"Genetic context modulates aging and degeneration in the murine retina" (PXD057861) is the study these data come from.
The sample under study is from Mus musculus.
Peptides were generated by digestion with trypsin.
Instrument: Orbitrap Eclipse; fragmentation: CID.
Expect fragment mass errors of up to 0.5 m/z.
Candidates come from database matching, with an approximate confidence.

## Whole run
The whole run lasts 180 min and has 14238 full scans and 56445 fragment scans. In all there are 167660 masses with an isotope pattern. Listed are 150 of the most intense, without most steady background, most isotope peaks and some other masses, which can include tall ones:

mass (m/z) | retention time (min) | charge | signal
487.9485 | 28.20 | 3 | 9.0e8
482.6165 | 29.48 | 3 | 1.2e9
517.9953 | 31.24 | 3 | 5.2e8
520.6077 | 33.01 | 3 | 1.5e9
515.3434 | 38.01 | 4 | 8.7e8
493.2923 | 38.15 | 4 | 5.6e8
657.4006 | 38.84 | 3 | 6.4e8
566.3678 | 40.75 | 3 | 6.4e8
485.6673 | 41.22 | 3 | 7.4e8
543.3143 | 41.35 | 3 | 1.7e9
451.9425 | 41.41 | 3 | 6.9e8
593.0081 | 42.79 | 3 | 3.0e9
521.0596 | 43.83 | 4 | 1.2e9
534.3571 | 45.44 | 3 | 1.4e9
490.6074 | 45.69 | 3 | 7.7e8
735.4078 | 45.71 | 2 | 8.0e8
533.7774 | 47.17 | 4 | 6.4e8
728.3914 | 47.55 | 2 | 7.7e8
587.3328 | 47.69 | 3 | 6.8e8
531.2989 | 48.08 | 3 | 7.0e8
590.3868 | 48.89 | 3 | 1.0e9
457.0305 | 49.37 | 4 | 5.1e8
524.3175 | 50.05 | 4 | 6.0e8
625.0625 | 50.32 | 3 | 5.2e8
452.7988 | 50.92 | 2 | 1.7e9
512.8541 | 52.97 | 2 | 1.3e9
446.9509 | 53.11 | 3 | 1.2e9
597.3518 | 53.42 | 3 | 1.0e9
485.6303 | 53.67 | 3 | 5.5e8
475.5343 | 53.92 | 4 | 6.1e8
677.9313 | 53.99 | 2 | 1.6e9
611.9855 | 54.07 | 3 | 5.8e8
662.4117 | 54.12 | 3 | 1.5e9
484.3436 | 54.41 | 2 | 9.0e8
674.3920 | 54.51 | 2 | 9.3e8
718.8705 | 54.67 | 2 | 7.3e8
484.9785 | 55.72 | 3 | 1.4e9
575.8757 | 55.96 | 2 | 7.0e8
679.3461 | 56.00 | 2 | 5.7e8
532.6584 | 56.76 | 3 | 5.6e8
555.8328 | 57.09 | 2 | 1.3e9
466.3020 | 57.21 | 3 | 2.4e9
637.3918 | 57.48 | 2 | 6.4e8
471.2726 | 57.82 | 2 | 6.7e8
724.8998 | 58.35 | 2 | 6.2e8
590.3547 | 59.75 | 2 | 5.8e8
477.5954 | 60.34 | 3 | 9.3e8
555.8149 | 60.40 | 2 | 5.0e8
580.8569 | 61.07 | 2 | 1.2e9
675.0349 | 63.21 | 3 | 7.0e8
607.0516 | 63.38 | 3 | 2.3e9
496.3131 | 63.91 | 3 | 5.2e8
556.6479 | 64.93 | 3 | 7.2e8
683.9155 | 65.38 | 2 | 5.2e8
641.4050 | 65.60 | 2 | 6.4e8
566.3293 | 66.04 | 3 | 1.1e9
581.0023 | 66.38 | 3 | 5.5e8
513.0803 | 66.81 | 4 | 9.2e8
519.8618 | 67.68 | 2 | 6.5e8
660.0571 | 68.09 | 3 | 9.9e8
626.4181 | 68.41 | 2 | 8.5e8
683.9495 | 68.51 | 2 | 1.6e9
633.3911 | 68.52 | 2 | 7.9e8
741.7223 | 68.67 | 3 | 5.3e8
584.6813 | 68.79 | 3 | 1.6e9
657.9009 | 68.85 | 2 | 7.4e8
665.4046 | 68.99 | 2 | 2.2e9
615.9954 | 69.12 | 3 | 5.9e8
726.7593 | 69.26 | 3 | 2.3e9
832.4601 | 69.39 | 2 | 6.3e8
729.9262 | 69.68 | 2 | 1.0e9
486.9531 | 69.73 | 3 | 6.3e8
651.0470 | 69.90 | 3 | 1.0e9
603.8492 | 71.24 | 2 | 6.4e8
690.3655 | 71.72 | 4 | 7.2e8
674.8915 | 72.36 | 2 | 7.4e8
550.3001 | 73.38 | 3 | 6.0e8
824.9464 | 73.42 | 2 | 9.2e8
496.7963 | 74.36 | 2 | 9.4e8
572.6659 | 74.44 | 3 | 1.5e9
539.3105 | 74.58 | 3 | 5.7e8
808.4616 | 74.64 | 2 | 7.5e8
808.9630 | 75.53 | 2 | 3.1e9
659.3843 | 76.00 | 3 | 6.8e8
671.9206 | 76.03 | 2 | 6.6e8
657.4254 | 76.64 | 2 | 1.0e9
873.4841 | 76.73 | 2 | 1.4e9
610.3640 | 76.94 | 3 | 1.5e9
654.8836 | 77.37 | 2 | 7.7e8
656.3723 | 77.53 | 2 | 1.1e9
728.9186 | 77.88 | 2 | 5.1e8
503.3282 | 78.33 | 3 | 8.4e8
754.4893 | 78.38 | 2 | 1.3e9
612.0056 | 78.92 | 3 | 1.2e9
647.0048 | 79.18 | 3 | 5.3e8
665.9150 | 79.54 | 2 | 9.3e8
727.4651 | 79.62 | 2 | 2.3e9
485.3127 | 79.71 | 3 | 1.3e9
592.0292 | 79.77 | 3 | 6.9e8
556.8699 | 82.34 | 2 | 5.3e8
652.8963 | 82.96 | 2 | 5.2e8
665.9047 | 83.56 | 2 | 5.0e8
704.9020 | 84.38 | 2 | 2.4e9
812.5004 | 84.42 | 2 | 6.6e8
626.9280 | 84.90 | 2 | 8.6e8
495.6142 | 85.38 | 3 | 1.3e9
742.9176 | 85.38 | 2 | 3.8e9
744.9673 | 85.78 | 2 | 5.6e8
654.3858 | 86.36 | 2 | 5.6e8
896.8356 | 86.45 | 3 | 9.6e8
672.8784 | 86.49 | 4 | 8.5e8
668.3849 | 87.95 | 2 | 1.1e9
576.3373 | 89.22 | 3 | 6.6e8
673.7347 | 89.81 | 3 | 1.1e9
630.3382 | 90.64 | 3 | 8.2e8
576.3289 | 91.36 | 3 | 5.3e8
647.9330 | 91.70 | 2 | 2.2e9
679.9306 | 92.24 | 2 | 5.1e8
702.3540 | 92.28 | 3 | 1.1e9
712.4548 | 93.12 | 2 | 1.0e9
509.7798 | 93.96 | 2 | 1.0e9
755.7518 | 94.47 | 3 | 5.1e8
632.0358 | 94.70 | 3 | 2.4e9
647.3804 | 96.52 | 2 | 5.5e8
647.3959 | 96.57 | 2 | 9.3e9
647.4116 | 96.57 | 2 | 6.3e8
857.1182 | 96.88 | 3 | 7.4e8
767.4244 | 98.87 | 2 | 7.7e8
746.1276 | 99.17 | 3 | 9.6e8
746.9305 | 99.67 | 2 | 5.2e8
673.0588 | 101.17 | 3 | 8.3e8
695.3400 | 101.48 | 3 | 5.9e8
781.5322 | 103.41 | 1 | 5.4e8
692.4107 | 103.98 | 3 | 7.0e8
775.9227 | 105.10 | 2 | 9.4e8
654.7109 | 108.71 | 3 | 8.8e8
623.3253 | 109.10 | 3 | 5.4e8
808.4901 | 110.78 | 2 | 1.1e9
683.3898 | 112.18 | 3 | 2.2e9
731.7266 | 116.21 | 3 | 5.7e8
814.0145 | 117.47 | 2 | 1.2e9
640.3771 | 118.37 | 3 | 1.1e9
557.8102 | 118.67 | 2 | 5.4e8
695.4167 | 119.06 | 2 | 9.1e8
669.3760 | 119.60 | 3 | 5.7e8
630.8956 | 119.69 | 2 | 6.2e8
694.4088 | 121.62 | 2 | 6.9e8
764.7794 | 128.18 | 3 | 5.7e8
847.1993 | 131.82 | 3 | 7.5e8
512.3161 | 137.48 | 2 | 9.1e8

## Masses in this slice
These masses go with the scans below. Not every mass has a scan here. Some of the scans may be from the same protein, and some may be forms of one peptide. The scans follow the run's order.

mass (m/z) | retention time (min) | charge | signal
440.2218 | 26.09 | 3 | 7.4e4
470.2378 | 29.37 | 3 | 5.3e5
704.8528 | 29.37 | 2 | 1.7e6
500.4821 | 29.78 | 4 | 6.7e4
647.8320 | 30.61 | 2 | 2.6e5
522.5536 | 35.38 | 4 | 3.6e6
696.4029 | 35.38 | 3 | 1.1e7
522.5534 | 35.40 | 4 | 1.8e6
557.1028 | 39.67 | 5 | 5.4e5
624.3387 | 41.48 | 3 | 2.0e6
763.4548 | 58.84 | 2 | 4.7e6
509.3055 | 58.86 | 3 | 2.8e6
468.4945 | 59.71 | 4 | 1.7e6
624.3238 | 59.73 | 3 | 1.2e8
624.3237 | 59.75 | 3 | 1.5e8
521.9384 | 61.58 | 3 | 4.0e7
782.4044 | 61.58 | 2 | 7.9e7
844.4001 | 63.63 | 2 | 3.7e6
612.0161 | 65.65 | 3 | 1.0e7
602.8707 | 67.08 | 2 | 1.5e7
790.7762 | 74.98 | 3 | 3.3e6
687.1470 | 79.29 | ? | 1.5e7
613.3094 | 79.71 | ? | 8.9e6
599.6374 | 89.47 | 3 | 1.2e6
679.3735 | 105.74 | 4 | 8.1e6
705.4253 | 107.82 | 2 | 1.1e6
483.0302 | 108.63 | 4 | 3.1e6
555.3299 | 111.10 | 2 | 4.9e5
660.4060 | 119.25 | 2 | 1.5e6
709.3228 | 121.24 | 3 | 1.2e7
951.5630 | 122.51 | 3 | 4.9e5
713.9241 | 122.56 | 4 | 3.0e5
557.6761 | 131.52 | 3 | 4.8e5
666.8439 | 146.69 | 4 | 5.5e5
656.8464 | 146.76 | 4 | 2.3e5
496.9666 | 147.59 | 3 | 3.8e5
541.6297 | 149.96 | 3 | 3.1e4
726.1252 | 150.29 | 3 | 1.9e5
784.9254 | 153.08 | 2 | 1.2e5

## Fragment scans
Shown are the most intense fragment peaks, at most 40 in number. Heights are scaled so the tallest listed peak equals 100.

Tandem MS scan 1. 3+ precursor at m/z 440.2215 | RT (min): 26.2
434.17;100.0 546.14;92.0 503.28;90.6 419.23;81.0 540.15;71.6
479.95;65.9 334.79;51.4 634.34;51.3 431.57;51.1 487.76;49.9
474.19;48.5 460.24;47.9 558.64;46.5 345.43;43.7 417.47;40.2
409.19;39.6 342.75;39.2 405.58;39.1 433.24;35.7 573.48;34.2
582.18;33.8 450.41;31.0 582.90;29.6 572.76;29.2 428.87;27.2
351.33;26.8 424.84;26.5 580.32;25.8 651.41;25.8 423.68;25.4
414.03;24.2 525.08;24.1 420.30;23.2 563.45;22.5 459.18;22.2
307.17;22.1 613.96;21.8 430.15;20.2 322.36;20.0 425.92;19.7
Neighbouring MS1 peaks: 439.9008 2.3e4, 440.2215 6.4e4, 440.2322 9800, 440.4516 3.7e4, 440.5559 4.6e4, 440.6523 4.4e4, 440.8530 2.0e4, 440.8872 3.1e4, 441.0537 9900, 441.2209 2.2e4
Matches:
1) (+304.21)-AC(+57.02)DGHEIGR: 90%
Source protein: MKIAA0225 protein (Nup205, Q6ZQG1)
Annotated peaks: 334.79 = y6^2, 487.76 = b6^2, 474.19 = y4, 572.76 = b8^2, 651.41 = b3, 423.68 = b5^2

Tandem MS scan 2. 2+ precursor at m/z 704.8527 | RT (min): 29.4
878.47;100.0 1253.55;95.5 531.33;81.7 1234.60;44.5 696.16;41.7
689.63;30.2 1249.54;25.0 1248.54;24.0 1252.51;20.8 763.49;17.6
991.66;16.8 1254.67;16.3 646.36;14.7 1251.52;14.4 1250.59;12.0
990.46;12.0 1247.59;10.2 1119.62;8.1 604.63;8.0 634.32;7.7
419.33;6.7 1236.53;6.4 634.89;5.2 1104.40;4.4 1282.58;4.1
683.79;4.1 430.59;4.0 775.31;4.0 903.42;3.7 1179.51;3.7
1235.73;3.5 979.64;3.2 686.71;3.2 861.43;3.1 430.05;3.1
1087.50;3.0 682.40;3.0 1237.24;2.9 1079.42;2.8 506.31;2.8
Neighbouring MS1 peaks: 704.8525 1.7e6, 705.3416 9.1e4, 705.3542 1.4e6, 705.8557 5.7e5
Matches:
1) (+304.21)-NSQEDLQDR: 99%
Source protein: Transcription elongation factor A protein-like 5 (Tceal5, Q8CCT4) (or a close relative)
Annotated peaks: 878.47 = b5, 531.33 = y4, 1234.60 = b8, 696.16 = precursor-18^2, 763.49 = b4, 991.66 = b6, 646.36 = y5, 990.46 = y8, 1119.62 = b7, 634.32 = b3, 419.33 = b1, 775.31 = y6, 903.42 = y7, 1235.73 = b8+i, 861.43 = b5-17, 506.31 = b2

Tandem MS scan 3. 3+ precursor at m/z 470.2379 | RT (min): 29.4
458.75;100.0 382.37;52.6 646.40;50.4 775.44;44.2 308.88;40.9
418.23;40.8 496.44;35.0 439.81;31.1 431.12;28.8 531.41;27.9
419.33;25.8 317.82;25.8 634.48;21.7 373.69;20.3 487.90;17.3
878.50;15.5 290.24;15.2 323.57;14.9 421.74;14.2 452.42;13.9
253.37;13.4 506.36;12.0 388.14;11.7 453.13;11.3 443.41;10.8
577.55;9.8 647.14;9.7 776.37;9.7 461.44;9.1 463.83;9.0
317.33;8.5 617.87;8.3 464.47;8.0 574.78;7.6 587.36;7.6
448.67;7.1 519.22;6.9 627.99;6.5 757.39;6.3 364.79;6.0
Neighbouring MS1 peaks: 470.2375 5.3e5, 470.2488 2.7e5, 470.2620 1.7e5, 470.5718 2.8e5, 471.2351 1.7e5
The same neutral mass as scan 2, in a different charge state and at about the same time. The peaks in common include scan 2's b2, b3, b5, y4, y5 and y6.
Matches:
1) (+304.21)-NSQEDLQDR: 99%
Source protein: Transcription elongation factor A protein-like 5 (Tceal5, Q8CCT4) (or a close relative)
Annotated peaks: 382.37 = b4^2, 646.40 = y5, 775.44 = y6, 418.23 = y3, 496.44 = b6^2, 439.81 = b5^2, 531.41 = y4, 634.48 = b3, 878.50 = b5, 290.24 = y2, 452.42 = y7^2, 506.36 = b2, 388.14 = y6^2, 443.41 = y7-18^2, 776.37 = y6+i, 617.87 = b8^2, 464.47 = precursor-18^3, 757.39 = y6-18

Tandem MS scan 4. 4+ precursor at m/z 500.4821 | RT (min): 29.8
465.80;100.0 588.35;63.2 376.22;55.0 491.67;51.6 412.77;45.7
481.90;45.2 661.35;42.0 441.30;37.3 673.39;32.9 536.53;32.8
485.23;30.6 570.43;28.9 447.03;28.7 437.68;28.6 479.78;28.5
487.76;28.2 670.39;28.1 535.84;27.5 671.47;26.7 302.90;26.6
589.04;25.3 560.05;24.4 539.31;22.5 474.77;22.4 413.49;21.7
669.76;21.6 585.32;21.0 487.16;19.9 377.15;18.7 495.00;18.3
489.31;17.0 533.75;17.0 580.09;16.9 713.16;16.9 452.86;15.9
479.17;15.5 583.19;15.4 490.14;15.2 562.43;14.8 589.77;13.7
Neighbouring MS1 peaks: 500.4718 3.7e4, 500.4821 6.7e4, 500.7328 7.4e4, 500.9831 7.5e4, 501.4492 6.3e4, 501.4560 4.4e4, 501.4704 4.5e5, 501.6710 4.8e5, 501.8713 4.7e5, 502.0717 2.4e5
Matches:
1) (+304.21)-NQGGYGGSSSSSSYGSGR: 90%
Source protein: Heterogeneous nuclear ribonucleoprotein A1 (Hnrnpa1, P49312)
Annotated peaks: 588.35 = y13^2, 376.22 = y4, 661.35 = b4, 487.76 = y10^2, 560.05 = y12^2, 539.31 = y5, 669.76 = y14^2, 377.15 = y4+i, 713.16 = y7

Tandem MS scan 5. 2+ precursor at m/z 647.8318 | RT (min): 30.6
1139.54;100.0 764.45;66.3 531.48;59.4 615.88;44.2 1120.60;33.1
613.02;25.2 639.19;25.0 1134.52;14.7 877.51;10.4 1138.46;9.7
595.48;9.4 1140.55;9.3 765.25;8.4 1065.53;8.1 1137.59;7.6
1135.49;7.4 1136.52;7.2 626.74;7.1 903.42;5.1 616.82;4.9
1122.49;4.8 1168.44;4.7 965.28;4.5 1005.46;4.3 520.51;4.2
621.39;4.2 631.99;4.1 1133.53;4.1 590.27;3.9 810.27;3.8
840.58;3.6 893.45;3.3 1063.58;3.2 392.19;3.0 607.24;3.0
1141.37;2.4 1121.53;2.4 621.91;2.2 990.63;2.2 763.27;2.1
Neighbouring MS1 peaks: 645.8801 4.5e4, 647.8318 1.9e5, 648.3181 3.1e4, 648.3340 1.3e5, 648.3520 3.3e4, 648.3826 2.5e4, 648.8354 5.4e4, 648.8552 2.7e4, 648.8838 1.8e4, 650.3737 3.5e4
Compared with scan 2, this peptide measures about 114.04 Da lighter. Recurring here: that scan's y4 and y7. Shifted by that mass: scan 2's b2 to 392.19 (b1 here), b5 to 764.45 (b4 here), b6 to 877.51 (b5 here), b7 to 1005.46 (b6 here), b8 to 1120.60 (b7 here).
Matches:
1) (+304.21)-SQEDLQDR: 99%
Source protein: Transcription elongation factor A protein-like 5 (Tceal5, Q8CCT4) (or a close relative)
Annotated peaks: 764.45 = b4, 531.48 = y4, 1120.60 = b7, 639.19 = precursor-18^2, 877.51 = b5, 903.42 = y7, 1005.46 = b6, 621.39 = a3, 392.19 = b1, 1121.53 = b7+i

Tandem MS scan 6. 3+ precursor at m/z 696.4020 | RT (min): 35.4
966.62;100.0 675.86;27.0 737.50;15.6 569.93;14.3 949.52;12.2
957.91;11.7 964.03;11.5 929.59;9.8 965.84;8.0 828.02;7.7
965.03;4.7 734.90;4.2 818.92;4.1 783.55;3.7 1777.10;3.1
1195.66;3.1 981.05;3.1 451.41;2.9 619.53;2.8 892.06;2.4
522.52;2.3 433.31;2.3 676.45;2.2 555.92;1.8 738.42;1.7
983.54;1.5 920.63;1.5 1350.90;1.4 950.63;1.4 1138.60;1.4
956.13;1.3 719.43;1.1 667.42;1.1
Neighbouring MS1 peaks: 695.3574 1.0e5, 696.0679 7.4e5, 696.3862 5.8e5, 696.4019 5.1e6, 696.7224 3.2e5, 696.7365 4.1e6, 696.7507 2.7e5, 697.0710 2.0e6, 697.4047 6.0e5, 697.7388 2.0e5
Matches:
1) (+304.21)-QGESK(+304.21)PDSQAK(+304.21): 99%
Source protein: Transcription elongation factor A protein-like 5 (Tceal5, Q8CCT4) (or a close relative)
Annotated peaks: 675.86 = b7^2, 737.50 = y4, 569.93 = b5^2, 949.52 = y6, 828.02 = y10^2, 734.90 = y8^2, 783.55 = b9^2, 451.41 = y1, 619.53 = b3, 522.52 = y2, 433.31 = b1, 738.42 = y4+i, 1350.90 = b7, 950.63 = y6+i, 1138.60 = b5

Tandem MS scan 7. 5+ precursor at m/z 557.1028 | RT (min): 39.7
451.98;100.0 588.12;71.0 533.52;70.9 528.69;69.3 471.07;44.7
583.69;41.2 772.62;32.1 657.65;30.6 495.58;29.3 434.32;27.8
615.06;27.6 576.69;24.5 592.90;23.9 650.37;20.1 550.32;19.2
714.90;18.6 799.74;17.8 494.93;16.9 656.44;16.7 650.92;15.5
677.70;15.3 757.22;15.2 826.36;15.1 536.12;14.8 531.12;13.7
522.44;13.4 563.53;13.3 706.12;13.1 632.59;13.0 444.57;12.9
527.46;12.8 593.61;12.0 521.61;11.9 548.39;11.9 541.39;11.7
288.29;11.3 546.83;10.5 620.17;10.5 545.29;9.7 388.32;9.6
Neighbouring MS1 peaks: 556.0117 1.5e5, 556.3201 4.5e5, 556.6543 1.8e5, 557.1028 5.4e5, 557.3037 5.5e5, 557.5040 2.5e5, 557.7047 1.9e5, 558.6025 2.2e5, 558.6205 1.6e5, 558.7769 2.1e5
Matches:
1) (+304.21)-EARPETHLDEDEDGK(+304.21)K(+304.21): 99%
Source protein: DNA (cytosine-5)-methyltransferase 1 (Dnmt1, P13864)
Annotated peaks: 451.98 = b9^3, 533.52 = b11^3, 528.69 = y4^2, 471.07 = y3^2, 772.62 = y8^2, 434.32 = b1 or y1-17, 714.90 = y7^2, 799.74 = b11^2, 494.93 = b6^2 or b10^3, 677.70 = b9^2, 563.53 = b7^2, 632.59 = y11^3, 620.17 = b8^2

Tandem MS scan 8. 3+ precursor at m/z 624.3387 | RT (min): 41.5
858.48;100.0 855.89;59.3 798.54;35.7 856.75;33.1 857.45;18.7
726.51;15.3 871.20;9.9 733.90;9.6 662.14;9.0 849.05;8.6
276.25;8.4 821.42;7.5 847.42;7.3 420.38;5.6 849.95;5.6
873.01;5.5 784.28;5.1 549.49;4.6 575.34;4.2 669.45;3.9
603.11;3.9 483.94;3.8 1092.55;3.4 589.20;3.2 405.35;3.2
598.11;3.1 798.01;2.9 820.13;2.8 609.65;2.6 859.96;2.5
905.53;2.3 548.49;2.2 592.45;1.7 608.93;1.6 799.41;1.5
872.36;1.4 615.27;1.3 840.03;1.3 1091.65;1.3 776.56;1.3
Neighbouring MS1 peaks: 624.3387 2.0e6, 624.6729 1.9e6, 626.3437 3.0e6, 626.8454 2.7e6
Matches:
1) (+304.21)-DELNEK(+304.21)EETR: 99%
Source protein: Retinaldehyde-binding protein 1 (Rlbp1, Q9Z275)
Annotated peaks: 798.54 = b8^2, 726.51 = y9^2, 733.90 = b7^2, 662.14 = y8^2, 849.05 = b9^2, 276.25 = y2, 420.38 = b1, 549.49 = b2, 669.45 = b6^2, 483.94 = y5^2, 405.35 = y3, 905.53 = b5, 548.49 = y6^2, 776.56 = b4

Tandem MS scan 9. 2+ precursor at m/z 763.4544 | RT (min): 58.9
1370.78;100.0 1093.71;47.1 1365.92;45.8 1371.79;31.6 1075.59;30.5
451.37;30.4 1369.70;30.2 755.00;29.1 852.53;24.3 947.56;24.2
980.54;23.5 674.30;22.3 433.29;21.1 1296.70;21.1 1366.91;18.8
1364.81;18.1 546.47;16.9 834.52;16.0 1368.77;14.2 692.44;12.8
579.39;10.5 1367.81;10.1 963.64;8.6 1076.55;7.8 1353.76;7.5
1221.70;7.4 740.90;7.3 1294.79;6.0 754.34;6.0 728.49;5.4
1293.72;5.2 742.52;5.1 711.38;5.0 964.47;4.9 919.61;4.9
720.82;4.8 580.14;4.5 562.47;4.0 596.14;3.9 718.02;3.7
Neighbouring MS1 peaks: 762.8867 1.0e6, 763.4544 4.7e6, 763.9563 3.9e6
Matches:
1) (+304.21)-QIQC(+57.02)LQK(+304.21): 99%
Source protein: cAMP-dependent protein kinase type I-alpha regulatory subunit (Prkar1a, Q9DBC7)
Annotated peaks: 1093.71 = y6, 1075.59 = b6, 451.37 = y1, 852.53 = y4, 947.56 = b5, 980.54 = y5, 674.30 = b3, 433.29 = b1, 546.47 = b2, 834.52 = b4, 692.44 = y3, 579.39 = y2, 963.64 = y5-17, 964.47 = y5-17+i, 919.61 = a5, 562.47 = y2-17

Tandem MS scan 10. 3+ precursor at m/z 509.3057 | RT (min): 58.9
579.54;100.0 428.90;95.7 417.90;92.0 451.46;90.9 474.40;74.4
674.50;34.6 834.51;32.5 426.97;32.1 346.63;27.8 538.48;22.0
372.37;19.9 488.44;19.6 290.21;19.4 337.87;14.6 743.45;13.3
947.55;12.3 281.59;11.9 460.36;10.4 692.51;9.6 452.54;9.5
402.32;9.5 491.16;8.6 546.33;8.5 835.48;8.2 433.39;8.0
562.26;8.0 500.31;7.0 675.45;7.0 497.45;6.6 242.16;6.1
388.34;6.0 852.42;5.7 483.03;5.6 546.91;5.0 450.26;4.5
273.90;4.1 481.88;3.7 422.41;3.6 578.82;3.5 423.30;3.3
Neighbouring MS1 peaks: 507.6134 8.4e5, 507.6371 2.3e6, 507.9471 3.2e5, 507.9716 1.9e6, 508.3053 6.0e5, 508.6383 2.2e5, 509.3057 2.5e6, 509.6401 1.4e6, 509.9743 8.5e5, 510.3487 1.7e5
The same neutral mass as scan 9, in a different charge state and at about the same time. Shared peaks include scan 9's b2, b3, b4, b5, y1, y2, y3 and y4.
Matches:
1) (+304.21)-QIQC(+57.02)LQK(+304.21): 99%
Source protein: cAMP-dependent protein kinase type I-alpha regulatory subunit (Prkar1a, Q9DBC7)
Annotated peaks: 579.54 = y2, 417.90 = b4^2, 451.46 = y1, 474.40 = b5^2, 674.50 = b3, 834.51 = b4, 426.97 = y4^2, 538.48 = b6^2, 290.21 = y2^2, 337.87 = b3^2 or y3-18^2, 947.55 = b5, 692.51 = y3, 452.54 = y1+i, 491.16 = y5^2, 546.33 = b2, 835.48 = b4+i, 675.45 = b3+i, 852.42 = y4, 481.88 = y5-18^2

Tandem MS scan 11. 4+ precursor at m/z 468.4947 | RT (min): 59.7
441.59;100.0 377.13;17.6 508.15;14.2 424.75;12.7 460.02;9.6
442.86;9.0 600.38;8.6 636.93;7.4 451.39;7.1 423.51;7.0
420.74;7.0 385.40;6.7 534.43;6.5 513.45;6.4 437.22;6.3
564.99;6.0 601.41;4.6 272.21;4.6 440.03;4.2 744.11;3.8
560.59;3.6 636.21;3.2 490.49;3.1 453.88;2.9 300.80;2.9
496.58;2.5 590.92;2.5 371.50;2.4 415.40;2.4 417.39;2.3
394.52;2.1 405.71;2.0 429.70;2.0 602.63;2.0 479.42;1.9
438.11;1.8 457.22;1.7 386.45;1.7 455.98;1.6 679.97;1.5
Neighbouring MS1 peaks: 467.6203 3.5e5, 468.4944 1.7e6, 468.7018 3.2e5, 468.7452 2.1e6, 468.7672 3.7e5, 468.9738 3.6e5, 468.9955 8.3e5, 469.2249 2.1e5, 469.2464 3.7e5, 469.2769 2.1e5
Matches:
1) (+304.21)-DHGPVFGPC(+57.02)SQLPR: 99%
Source protein: Retinaldehyde-binding protein 1 (Rlbp1, Q9Z275)
Annotated peaks: 508.15 = b7^2, 600.38 = y5, 385.40 = y3, 513.45 = y4, 272.21 = y2, 744.11 = b11^2, 386.45 = y3+i

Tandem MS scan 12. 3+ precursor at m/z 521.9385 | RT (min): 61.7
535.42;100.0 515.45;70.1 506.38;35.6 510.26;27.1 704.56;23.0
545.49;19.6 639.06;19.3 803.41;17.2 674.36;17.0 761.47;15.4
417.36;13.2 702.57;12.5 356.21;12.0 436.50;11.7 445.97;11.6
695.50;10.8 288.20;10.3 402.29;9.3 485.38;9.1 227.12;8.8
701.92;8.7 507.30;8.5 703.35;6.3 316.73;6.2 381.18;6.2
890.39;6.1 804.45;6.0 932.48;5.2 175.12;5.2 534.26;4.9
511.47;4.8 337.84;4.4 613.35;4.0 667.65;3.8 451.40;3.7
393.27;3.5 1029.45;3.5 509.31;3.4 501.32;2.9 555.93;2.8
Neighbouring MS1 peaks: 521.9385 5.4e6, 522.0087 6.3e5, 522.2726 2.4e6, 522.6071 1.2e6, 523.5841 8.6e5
Matches:
1) (+304.21)-MVPEEEQELR: 99%
Source protein: Retinaldehyde-binding protein 1 (Rlbp1, Q9Z275)
Annotated peaks: 535.42 = b2, 515.45 = y8^2, 506.38 = y8-18^2, 510.26 = b6^2, 545.49 = y4, 639.06 = b8^2, 803.41 = y6, 674.36 = y5, 761.47 = b4, 417.36 = y3, 436.50 = b1, 445.97 = b5^2, 695.50 = b9^2, 288.20 = y2, 402.29 = y6^2, 890.39 = b5, 804.45 = y6+i, 932.48 = y7, 175.12 = y1, 337.84 = y5^2, 393.27 = y6-18^2, 1029.45 = y8, 501.32 = b6-18^2, 555.93 = y9-18^2

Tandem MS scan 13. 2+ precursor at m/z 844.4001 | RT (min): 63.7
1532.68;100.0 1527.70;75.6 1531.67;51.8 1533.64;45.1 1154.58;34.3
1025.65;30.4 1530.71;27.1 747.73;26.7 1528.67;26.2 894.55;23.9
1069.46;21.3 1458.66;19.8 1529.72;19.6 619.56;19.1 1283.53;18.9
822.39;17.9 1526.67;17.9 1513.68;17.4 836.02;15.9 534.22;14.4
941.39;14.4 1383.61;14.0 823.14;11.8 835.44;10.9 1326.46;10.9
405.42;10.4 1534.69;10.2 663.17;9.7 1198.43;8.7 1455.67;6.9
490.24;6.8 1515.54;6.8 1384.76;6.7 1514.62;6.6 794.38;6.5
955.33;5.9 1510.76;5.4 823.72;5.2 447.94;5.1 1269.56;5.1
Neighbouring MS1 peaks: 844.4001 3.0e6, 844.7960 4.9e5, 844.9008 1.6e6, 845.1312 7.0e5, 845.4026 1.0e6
Matches:
1) (+304.21)-GGAEQFMEETER: 99%
Source protein: T-complex protein 1 subunit eta (Cct7, P80313)
Annotated peaks: 1154.58 = b8, 1025.65 = b7, 894.55 = b6, 1069.46 = y8, 619.56 = b4, 1283.53 = b9, 1513.68 = b11, 534.22 = y4, 941.39 = y7, 835.44 = precursor-18^2, 1326.46 = y11, 405.42 = y3, 663.17 = y5, 1198.43 = y9, 490.24 = b3, 1514.62 = b11+i, 794.38 = y6, 1269.56 = y10

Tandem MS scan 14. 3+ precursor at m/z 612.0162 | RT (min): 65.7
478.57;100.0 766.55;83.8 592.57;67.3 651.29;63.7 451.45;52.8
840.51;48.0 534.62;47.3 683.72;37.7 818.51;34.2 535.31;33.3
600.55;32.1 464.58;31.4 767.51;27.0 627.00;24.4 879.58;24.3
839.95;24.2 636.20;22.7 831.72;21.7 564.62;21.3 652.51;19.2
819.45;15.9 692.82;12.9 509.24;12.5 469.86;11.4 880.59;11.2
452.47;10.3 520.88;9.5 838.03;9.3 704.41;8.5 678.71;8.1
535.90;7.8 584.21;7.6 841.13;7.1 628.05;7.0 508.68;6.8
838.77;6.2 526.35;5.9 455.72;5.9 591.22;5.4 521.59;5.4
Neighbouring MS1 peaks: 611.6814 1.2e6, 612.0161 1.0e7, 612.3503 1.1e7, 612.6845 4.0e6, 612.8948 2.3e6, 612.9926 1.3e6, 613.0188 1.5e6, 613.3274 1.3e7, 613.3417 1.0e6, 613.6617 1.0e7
Matches:
1) (+304.21)-NDGLNHLDSLK(+304.21): 99%
Source protein: Hemoglobin subunit beta-1 (Hbb-b1, P02088) (or a close relative)
Annotated peaks: 478.57 = b6^2, 766.55 = y4, 592.57 = b8^2, 651.29 = y9^2 or y3, 451.45 = y1, 818.51 = b5, 767.51 = y4+i, 627.00 = b9-18^2, 879.58 = y5, 636.20 = b9^2, 564.62 = y2, 819.45 = b5+i, 692.82 = b10^2, 509.24 = y6^2, 880.59 = y5+i, 452.47 = y1+i, 704.41 = b4, 591.22 = b3

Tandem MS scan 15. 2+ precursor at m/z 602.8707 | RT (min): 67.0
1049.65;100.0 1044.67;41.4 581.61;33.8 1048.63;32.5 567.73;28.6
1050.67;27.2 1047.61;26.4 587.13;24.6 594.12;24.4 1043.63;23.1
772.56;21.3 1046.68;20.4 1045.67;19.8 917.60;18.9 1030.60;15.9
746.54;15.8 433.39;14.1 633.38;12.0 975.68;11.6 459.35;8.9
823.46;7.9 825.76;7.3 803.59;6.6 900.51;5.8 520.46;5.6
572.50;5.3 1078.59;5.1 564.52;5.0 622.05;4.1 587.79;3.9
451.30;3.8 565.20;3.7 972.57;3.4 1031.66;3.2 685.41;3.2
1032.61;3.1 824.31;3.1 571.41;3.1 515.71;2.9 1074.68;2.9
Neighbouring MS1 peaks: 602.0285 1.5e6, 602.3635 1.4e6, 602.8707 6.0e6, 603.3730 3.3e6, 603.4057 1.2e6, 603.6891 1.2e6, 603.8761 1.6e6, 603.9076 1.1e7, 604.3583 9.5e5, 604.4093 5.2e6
Matches:
1) (+304.21)-QSLLGNIR: 99%
Source protein: ATP synthase F(1) complex subunit alpha, mitochondrial (Atp5f1a, Q03265)
Annotated peaks: 594.12 = precursor-18^2, 772.56 = y7, 917.60 = b6, 1030.60 = b7, 746.54 = b4, 433.39 = b1, 633.38 = b3, 459.35 = y4, 803.59 = b5, 900.51 = b6-17, 520.46 = b2, 572.50 = y5, 1031.66 = b7+i, 685.41 = y6

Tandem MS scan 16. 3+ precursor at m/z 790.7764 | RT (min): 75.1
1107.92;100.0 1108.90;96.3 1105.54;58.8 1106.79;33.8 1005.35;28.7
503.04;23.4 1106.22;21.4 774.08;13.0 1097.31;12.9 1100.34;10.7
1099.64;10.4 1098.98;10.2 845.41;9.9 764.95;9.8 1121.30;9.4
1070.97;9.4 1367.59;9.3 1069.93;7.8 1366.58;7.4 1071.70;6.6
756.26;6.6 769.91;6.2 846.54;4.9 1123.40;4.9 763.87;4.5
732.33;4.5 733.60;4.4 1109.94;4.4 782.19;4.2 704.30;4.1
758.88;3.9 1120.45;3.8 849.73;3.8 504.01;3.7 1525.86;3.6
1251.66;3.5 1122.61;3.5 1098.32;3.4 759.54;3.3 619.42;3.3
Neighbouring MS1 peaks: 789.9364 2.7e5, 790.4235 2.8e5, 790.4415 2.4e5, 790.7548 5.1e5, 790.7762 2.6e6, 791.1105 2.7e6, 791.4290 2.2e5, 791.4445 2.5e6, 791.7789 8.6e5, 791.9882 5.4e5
Matches: no peptide assigned

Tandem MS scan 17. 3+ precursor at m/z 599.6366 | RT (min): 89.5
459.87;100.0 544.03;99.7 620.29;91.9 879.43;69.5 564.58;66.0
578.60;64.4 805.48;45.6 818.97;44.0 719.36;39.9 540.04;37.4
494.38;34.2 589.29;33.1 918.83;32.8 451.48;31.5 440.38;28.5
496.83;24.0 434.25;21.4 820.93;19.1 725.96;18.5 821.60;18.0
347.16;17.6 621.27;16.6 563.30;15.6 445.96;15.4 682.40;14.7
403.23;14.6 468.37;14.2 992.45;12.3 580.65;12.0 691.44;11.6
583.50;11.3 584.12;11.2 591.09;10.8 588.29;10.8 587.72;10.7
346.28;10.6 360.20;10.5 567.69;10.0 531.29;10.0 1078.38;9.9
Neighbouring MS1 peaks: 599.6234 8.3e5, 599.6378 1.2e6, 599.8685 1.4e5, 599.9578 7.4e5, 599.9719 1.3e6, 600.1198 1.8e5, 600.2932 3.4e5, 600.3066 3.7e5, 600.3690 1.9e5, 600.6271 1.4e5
Matches:
1) (+304.21)-LC(+57.02)LNIC(+57.02)VGESGDR: 99%
Source protein: Large ribosomal subunit protein uL5 (Rpl11, Q9CXW4)
Annotated peaks: 620.29 = y6, 879.43 = y8, 805.48 = b4, 719.36 = y7, 540.04 = b6^2, 589.29 = b7^2, 440.38 = y8^2, 496.83 = y9^2, 434.25 = y4, 725.96 = b10^2, 347.16 = y3, 621.27 = y6+i, 563.30 = y5, 682.40 = b9^2, 403.23 = b4^2, 992.45 = y9, 691.44 = b3, 346.28 = b3^2, 360.20 = y7^2

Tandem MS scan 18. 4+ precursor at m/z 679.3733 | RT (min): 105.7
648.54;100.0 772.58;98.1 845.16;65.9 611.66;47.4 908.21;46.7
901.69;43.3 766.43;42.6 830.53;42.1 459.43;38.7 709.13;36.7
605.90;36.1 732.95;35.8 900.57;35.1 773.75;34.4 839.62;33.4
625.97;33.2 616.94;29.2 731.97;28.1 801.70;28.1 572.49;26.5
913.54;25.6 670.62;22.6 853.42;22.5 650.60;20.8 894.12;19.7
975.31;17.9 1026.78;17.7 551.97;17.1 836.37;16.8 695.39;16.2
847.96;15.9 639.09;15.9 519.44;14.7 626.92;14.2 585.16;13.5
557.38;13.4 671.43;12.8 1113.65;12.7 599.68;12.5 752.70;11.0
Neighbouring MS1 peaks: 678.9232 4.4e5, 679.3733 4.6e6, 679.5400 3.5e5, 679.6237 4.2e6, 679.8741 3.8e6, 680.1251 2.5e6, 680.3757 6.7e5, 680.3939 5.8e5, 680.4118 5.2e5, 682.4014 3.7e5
Against scan 15, this peptide measures about 1509.74 Da heavier. Shared peaks include that scan's y4, y5 and y7.
Matches:
1) (+304.21)-FENAFLSHVISQHQSLLGNIR: 99%
Source protein: ATP synthase F(1) complex subunit alpha, mitochondrial (Atp5f1a, Q03265)
Annotated peaks: 648.54 = b14^3, 772.58 = y7, 845.16 = y15^2, 908.21 = b13^2, 901.69 = y16^2, 766.43 = b4, 830.53 = b12-18^2, 459.43 = y4, 605.90 = b13^3, 732.95 = y13^2, 900.57 = y8, 773.75 = y7+i, 839.62 = b12^2, 625.97 = b8^2, 731.97 = b10^2, 801.70 = y14^2, 572.49 = y5, 913.54 = b5, 650.60 = y17^3, 975.31 = y17^2, 1026.78 = b6, 695.39 = b3, 519.44 = y9^2, 1113.65 = b7

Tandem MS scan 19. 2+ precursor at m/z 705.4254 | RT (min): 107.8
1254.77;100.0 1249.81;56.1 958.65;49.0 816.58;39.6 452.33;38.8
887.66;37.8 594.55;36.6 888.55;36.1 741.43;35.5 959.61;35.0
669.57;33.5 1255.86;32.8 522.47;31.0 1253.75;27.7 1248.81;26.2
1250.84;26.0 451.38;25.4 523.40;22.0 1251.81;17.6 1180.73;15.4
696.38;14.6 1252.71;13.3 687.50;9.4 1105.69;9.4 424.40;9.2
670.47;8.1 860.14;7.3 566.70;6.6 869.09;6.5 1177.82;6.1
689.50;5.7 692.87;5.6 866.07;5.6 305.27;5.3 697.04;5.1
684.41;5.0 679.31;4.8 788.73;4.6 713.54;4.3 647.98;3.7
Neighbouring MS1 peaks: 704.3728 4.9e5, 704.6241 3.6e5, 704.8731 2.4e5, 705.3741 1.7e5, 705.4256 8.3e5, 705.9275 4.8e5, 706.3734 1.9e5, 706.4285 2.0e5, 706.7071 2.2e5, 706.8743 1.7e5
Matches:
1) (+304.21)-FAAFFAK(+304.21): 99%
Source protein: Exocyst complex component 4 (Exoc4, O35382)
Annotated peaks: 958.65 = y6, 816.58 = y4, 452.33 = b1, 887.66 = y5, 594.55 = b3, 741.43 = b4, 669.57 = y3, 522.47 = y2, 451.38 = y1, 523.40 = b2, 696.38 = precursor-18^2, 424.40 = a1, 670.47 = y3+i, 713.54 = a4

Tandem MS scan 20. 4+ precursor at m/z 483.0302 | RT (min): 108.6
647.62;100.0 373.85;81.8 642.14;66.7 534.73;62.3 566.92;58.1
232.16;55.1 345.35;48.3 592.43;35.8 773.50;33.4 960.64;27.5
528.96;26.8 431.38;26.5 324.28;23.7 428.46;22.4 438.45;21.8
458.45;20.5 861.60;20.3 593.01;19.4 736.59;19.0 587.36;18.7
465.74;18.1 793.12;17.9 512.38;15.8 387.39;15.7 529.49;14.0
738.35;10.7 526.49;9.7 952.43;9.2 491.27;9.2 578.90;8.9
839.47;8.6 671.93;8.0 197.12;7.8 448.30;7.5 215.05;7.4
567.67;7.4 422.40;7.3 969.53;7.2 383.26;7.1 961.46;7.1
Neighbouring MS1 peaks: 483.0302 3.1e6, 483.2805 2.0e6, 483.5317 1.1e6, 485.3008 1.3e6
Matches:
1) (+304.21)-TGAIVDVPVGEELLGR: 99%
Source protein: ATP synthase F(1) complex subunit alpha, mitochondrial (Atp5f1a, Q03265)
Annotated peaks: 647.62 = b4, 373.85 = b5^2, 642.14 = y12^2, 534.73 = y10^2, 232.16 = y2, 345.35 = y3, 592.43 = y11^2, 773.50 = y7, 960.64 = b7, 431.38 = b6^2, 324.28 = b4^2, 458.45 = y4, 861.60 = b6, 736.59 = b12^2, 587.36 = y5, 793.12 = b13^2, 387.39 = y7^2, 529.49 = b8^2, 578.90 = b9^2, 671.93 = b11^2, 969.53 = y9, 961.46 = b7+i

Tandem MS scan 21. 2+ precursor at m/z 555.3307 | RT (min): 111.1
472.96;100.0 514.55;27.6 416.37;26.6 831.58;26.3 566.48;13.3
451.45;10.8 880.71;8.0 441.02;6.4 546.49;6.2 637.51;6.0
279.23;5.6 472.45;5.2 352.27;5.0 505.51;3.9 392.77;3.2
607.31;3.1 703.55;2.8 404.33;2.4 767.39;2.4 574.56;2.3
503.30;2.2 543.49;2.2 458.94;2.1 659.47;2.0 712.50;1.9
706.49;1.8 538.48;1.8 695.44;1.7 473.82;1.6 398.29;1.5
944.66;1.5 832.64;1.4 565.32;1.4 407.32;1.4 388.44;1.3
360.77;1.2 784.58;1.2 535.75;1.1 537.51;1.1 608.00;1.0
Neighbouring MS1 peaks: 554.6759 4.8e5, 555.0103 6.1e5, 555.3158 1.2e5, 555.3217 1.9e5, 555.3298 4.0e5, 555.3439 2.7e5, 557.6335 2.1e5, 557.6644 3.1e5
Matches:
1) (+304.21)-VVAEQLF: 90%
Source protein: Retinaldehyde-binding protein 1 (Rlbp1, Q9Z275)
Annotated peaks: 831.58 = b5, 279.23 = y2, 607.31 = y5, 703.55 = b4, 404.33 = b1, 574.56 = b3, 503.30 = b2, 832.64 = b5+i

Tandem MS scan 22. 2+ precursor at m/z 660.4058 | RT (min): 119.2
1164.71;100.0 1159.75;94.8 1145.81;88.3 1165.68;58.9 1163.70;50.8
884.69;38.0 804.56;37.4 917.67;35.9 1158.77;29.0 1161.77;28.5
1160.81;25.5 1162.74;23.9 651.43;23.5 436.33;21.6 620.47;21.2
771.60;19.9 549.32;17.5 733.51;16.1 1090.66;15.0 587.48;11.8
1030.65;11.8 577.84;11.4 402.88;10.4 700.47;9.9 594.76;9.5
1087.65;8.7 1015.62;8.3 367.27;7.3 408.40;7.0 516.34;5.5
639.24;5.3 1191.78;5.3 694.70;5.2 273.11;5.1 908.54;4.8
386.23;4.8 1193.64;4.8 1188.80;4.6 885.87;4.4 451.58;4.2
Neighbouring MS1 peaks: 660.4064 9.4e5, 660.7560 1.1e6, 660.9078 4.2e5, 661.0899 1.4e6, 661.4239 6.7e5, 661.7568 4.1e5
Matches:
1) (+304.21)-MLALALLDR: 99%
Source protein: MKIAA0225 protein (Nup205, Q6ZQG1)
Annotated peaks: 1145.81 = b8, 884.69 = y8, 804.56 = b5, 917.67 = b6, 651.43 = precursor-18^2, 436.33 = b1, 620.47 = b3, 771.60 = y7, 549.32 = b2, 733.51 = b4, 587.48 = y5, 1030.65 = b7, 700.47 = y6, 408.40 = a1, 516.34 = y4, 273.11 = y2-17, 885.87 = y8+i

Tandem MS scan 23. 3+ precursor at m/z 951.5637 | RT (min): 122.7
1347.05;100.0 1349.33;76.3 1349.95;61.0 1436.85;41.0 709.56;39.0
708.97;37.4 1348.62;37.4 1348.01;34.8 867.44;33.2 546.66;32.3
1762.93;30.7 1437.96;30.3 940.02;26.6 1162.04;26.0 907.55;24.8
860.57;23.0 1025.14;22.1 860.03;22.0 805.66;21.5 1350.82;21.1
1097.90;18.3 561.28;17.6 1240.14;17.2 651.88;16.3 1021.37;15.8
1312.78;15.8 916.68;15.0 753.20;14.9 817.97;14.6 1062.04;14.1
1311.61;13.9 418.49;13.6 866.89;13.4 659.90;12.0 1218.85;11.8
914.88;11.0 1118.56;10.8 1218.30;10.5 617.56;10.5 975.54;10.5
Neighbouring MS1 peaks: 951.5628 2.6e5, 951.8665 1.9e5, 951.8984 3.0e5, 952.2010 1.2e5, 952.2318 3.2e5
Matches:
1) (+304.21)-LLQK(+304.21)PLDSQSIYQLIEISR: 99%
Source protein: Secretogranin-2 (Scg2, Q03517)
Annotated peaks: 1349.95 = y11, 1436.85 = y12, 708.97 = b7^2, 546.66 = b4^2, 1437.96 = y12+i, 1162.04 = y17^2, 907.55 = b11-18^2, 860.03 = b10^2, 1350.82 = y11+i, 1097.90 = y16^2, 1240.14 = b16^2, 651.88 = b6^2, 1021.37 = y8, 916.68 = b11^2, 1062.04 = b13^2, 418.49 = b1, 1118.56 = b14^2, 1218.30 = y18^2, 617.56 = y5

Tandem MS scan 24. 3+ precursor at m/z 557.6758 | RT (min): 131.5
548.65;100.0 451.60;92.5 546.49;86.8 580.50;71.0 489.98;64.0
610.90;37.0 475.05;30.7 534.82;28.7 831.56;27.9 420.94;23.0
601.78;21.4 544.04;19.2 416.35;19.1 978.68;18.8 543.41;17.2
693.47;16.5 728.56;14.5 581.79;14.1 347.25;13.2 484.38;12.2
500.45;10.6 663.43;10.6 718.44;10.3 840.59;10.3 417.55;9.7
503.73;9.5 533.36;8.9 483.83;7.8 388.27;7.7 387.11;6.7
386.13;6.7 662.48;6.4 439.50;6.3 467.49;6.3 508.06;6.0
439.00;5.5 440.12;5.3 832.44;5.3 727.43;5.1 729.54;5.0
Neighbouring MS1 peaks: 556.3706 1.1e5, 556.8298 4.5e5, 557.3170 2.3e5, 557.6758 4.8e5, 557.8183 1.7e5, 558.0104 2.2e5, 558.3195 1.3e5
Matches:
1) (+304.21)-IWNIFLEK(+304.21): 99%
Source protein: Rho guanine nucleotide exchange factor 11 (Arhgef11, Q68FM7)
Annotated peaks: 546.49 = b6^2, 580.50 = y2, 489.98 = b5^2, 610.90 = b7^2, 534.82 = y6^2, 831.56 = b4, 420.94 = y4^2, 416.35 = b4^2, 978.68 = b5, 693.47 = y3, 347.25 = y3^2, 718.44 = b3, 840.59 = y4, 832.44 = b4+i

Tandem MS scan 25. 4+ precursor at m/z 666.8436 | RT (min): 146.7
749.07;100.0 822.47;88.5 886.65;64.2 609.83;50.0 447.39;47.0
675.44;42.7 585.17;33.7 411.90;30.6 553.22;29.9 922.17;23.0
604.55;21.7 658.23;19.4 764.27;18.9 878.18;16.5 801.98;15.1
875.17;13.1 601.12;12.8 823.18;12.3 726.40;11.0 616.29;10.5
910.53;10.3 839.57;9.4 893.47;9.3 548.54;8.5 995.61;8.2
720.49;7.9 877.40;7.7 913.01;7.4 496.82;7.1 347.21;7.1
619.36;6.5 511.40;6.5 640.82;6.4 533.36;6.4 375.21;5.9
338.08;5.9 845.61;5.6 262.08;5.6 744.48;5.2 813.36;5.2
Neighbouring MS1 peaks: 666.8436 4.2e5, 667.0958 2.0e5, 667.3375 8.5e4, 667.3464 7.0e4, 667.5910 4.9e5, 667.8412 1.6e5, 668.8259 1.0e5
Matches:
1) (+304.21)-EVAAFAQFGSDLDAATQQLLSR, carrying a sodium ion in place of a proton (+21.982 Da) at an undetermined site: 90%
Source protein: ATP synthase F(1) complex subunit alpha, mitochondrial (Atp5f1a, Q03265)
Annotated peaks: 749.07 = y14^2, 822.47 = b5 or y15^2, 886.65 = y16^2, 447.39 = b6^2, 675.44 = b4, 411.90 = b5^2, 922.17 = y17^2, 875.17 = b14^2, 726.40 = y6-18, 616.29 = y5, 910.53 = b15^2, 839.57 = b13^2, 893.47 = b6, 995.61 = y18^2, 720.49 = y13^2, 877.40 = y16-18^2, 913.01 = y17-18^2, 619.36 = y11^2, 533.36 = b2, 375.21 = y3, 845.61 = y7, 262.08 = y2, 744.48 = y6, 813.36 = y15-18^2

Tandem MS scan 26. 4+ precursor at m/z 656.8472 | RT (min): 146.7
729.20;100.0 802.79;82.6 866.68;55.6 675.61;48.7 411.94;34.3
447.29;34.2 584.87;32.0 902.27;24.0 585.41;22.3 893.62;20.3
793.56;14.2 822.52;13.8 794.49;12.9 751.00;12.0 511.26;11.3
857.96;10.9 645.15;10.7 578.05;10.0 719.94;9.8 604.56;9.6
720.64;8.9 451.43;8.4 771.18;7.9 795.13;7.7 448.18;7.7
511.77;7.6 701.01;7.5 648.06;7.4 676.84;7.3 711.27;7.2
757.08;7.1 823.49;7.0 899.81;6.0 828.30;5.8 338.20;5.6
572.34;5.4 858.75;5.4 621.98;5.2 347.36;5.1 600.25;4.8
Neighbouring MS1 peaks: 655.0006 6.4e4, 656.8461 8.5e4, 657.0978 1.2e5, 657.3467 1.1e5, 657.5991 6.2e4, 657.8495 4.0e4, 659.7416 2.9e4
Matches:
1) (+304.21)-EVAAFAQFGSDLD(-18.01)AATQQLLSR: 10%
2) (+304.21)-EVAAFAQFGSDLDAAT(-18.01)QQLLSR: 10%
3) (+304.21)-EVAAFAQFGSD(-18.01)LDAATQQLLSR: 5%
4) (+304.21)-EVAAFAQFGSDLDAATQQLLS(-18.01)R: 5%
5) something else: 70%
Source protein: ATP synthase F(1) complex subunit alpha, mitochondrial (Atp5f1a, Q03265), if the peptide is right
Annotated peaks for the leading candidate: 729.20 = y14^2, 802.79 = y15^2, 866.68 = y16^2, 675.61 = b4, 411.94 = b5^2, 902.27 = y17^2, 893.62 = b6, 793.56 = y15-18^2, 822.52 = b5, 604.56 = b3, 771.18 = b12^2, 823.49 = b5+i

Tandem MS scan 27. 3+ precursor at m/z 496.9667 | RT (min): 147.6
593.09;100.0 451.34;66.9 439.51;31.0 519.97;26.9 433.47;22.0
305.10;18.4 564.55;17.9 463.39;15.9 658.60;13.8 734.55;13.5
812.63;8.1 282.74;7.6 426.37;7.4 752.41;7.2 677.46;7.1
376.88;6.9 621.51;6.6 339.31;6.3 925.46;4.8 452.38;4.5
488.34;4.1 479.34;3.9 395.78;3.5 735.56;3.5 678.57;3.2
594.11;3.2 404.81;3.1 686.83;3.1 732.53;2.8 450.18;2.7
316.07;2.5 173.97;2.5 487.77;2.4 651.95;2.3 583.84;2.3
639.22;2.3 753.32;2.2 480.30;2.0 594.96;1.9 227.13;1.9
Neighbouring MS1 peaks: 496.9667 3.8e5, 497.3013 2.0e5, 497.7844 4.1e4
Matches:
1) (+42.01)-MMPTPVILLK(+304.21): 99%
Source protein: T-complex protein 1 subunit eta (Cct7, P80313)
Annotated peaks: 593.09 = y8^2, 451.34 = y1, 519.97 = b9^2, 305.10 = b2, 564.55 = y2, 463.39 = b8^2, 658.60 = y9^2, 282.74 = y2^2, 677.46 = y3, 339.31 = y3^2, 925.46 = b8, 452.38 = y1+i, 395.78 = y4^2, 678.57 = y3+i, 173.97 = b1

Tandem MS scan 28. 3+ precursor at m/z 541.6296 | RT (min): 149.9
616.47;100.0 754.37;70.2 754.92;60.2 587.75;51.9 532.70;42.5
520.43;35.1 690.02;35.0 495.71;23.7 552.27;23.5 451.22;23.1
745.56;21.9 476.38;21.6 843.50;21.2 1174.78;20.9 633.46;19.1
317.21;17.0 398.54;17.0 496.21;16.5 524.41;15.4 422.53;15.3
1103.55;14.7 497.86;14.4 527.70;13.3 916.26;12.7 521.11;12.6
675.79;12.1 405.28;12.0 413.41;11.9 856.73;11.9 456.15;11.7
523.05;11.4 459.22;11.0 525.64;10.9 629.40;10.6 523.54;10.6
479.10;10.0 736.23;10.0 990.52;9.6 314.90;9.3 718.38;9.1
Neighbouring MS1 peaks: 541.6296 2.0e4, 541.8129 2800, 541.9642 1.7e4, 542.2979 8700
Matches:
1) (+304.21)-E(-18.01)IVTNFLAGFEP: 20%
2) (+304.21)-EIVT(-18.01)NFLAGFEP: 15%
3) something else: 65%
Source protein: ATP synthase F(1) complex subunit alpha, mitochondrial (Atp5f1a, Q03265), if the peptide is right
Annotated peaks for the leading candidate: 616.47 = b9^2, 754.37 = b11^2, 587.75 = b8^2, 520.43 = y5, 690.02 = b10^2, 552.27 = b7^2, 745.56 = b11-18^2, 843.50 = b5, 1174.78 = b8, 633.46 = y6, 496.21 = b6^2, 422.53 = b5^2, 1103.55 = b7, 990.52 = b6

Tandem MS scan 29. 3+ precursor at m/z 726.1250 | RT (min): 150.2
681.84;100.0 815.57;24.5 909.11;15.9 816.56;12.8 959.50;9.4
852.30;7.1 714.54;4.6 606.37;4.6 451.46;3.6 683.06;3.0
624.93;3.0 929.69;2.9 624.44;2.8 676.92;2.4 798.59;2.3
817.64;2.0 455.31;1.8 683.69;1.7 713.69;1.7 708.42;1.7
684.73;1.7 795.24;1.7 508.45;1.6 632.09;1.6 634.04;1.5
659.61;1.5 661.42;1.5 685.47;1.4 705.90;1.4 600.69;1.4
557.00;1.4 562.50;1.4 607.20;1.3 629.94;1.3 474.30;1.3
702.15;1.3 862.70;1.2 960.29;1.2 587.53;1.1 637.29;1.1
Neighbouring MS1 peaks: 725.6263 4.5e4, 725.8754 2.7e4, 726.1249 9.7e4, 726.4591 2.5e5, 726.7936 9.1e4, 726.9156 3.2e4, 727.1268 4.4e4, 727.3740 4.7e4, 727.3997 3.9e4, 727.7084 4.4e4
Matches:
1) (+304.21)-VLALLDK(+304.21)PPFLTQL: 45%
2) something else: 55%
Source protein: Protein kinase C alpha type (Prkca, P20444), if the peptide is right
Annotated peaks: 681.84 = y9^2 or b7^2, 815.57 = y7, 816.56 = y7+i, 959.50 = b12^2, 852.30 = b10^2, 929.69 = b6, 624.44 = y8^2

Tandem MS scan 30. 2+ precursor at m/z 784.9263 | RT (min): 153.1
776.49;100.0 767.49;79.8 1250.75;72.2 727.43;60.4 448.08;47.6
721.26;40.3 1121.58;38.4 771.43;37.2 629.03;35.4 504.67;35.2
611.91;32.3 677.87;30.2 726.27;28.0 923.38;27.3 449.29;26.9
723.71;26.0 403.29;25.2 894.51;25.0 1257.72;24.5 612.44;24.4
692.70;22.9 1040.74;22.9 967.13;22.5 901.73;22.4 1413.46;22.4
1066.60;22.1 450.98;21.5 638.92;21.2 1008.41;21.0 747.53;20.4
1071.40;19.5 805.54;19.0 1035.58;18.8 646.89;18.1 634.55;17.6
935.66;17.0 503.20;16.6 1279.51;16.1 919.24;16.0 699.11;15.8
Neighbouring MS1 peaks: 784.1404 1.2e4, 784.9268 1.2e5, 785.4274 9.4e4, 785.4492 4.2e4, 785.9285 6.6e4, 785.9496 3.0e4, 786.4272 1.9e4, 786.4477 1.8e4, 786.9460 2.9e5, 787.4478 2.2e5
Matches:
1) (+304.21)-VVMLFNIENW: 99%
Source protein: Retinaldehyde-binding protein 1 (Rlbp1, Q9Z275)
Annotated peaks: 1250.75 = b8, 448.08 = y3, 1121.58 = b7, 894.51 = b5, 1066.60 = y8, 1008.41 = b6, 747.53 = b4, 634.55 = b3, 935.66 = y7, 503.20 = b2

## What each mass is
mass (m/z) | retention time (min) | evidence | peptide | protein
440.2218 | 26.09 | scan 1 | (+304.21)-AC(+57.02)DGHEIGR | Nup205
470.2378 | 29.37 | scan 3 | (+304.21)-NSQEDLQDR | Tceal5 (or a close relative)
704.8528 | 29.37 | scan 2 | (+304.21)-NSQEDLQDR | Tceal5 (or a close relative)
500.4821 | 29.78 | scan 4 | (+304.21)-NQGGYGGSSSSSSYGSGR | Hnrnpa1
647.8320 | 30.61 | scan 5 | (+304.21)-SQEDLQDR | Tceal5 (or a close relative)
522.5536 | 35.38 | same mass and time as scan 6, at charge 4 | (+304.21)-QGESK(+304.21)PDSQAK(+304.21) | Tceal5 (or a close relative)
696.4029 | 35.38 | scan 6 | (+304.21)-QGESK(+304.21)PDSQAK(+304.21) | Tceal5 (or a close relative)
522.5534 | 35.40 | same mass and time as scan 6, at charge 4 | (+304.21)-QGESK(+304.21)PDSQAK(+304.21) | Tceal5 (or a close relative)
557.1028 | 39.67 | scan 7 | (+304.21)-EARPETHLDEDEDGK(+304.21)K(+304.21) | Dnmt1
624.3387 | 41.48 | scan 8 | (+304.21)-DELNEK(+304.21)EETR | Rlbp1
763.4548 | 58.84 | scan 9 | (+304.21)-QIQC(+57.02)LQK(+304.21) | Prkar1a
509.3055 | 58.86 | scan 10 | (+304.21)-QIQC(+57.02)LQK(+304.21) | Prkar1a
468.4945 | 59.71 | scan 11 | (+304.21)-DHGPVFGPC(+57.02)SQLPR | Rlbp1
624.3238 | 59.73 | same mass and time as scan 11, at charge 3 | (+304.21)-DHGPVFGPC(+57.02)SQLPR | Rlbp1
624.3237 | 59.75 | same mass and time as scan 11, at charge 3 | (+304.21)-DHGPVFGPC(+57.02)SQLPR | Rlbp1
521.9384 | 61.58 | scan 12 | (+304.21)-MVPEEEQELR | Rlbp1
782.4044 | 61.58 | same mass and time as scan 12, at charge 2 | (+304.21)-MVPEEEQELR | Rlbp1
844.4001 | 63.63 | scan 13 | (+304.21)-GGAEQFMEETER | Cct7
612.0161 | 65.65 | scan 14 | (+304.21)-NDGLNHLDSLK(+304.21) | Hbb-b1 (or a close relative)
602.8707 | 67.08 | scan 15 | (+304.21)-QSLLGNIR | Atp5f1a
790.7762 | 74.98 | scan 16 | no label | -
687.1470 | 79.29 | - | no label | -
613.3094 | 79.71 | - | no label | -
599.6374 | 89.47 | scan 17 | (+304.21)-LC(+57.02)LNIC(+57.02)VGESGDR | Rpl11
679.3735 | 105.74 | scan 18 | (+304.21)-FENAFLSHVISQHQSLLGNIR | Atp5f1a
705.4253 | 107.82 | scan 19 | (+304.21)-FAAFFAK(+304.21) | Exoc4
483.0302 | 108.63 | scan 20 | (+304.21)-TGAIVDVPVGEELLGR | Atp5f1a
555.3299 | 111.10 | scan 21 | (+304.21)-VVAEQLF | Rlbp1
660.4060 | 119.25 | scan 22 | (+304.21)-MLALALLDR | Nup205
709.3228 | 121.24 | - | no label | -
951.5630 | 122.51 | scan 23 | (+304.21)-LLQK(+304.21)PLDSQSIYQLIEISR | Scg2
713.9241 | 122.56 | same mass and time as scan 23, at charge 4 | (+304.21)-LLQK(+304.21)PLDSQSIYQLIEISR | Scg2
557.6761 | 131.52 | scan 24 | (+304.21)-IWNIFLEK(+304.21) | Arhgef11
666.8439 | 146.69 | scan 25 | (+304.21)-EVAAFAQFGSDLDAATQQLLSR, carrying a sodium ion in place of a proton (+21.982 Da) at an undetermined site | Atp5f1a
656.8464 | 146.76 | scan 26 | (+304.21)-EVAAFAQFGSDLD(-18.01)AATQQLLSR (only a guess) | Atp5f1a, if the peptide is right
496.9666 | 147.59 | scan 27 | (+42.01)-MMPTPVILLK(+304.21) | Cct7
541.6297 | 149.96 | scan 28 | (+304.21)-E(-18.01)IVTNFLAGFEP (only a guess) | Atp5f1a, if the peptide is right
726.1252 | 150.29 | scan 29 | (+304.21)-VLALLDK(+304.21)PPFLTQL (only a guess) | Prkca, if the peptide is right
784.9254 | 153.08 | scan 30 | (+304.21)-VVMLFNIENW | Rlbp1

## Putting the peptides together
- Scans 1 and 22: 2 peptides of MKIAA0225 protein (Nup205, Q6ZQG1). These scans cover residues 1544-1561 of its 2067 residues.
- Scans 2, 3, 5 and 6: 3 peptides of Transcription elongation factor A protein-like 5 (Tceal5, Q8CCT4). These scans cover residues 78-88 and 123-131 of its 200 residues. Each could also come from a close relative.
- Scans 8, 11, 12, 21 and 30: 5 peptides of Retinaldehyde-binding protein 1 (Rlbp1, Q9Z275). These scans cover residues 10-19, 29-42, 50-59, 157-166 and 300-306 of its 317 residues.
- Scans 13 and 27: 2 peptides of T-complex protein 1 subunit eta (Cct7, P80313). These scans cover residues 1-10 and 376-387 of its 544 residues.
- Scans 15, 18, 20 and 25: 4 peptides of ATP synthase F(1) complex subunit alpha, mitochondrial (Atp5f1a, Q03265). These scans cover residues 134-149, 442-463 and 507-527 of its 553 residues. Scans 26 and 28 may belong here too.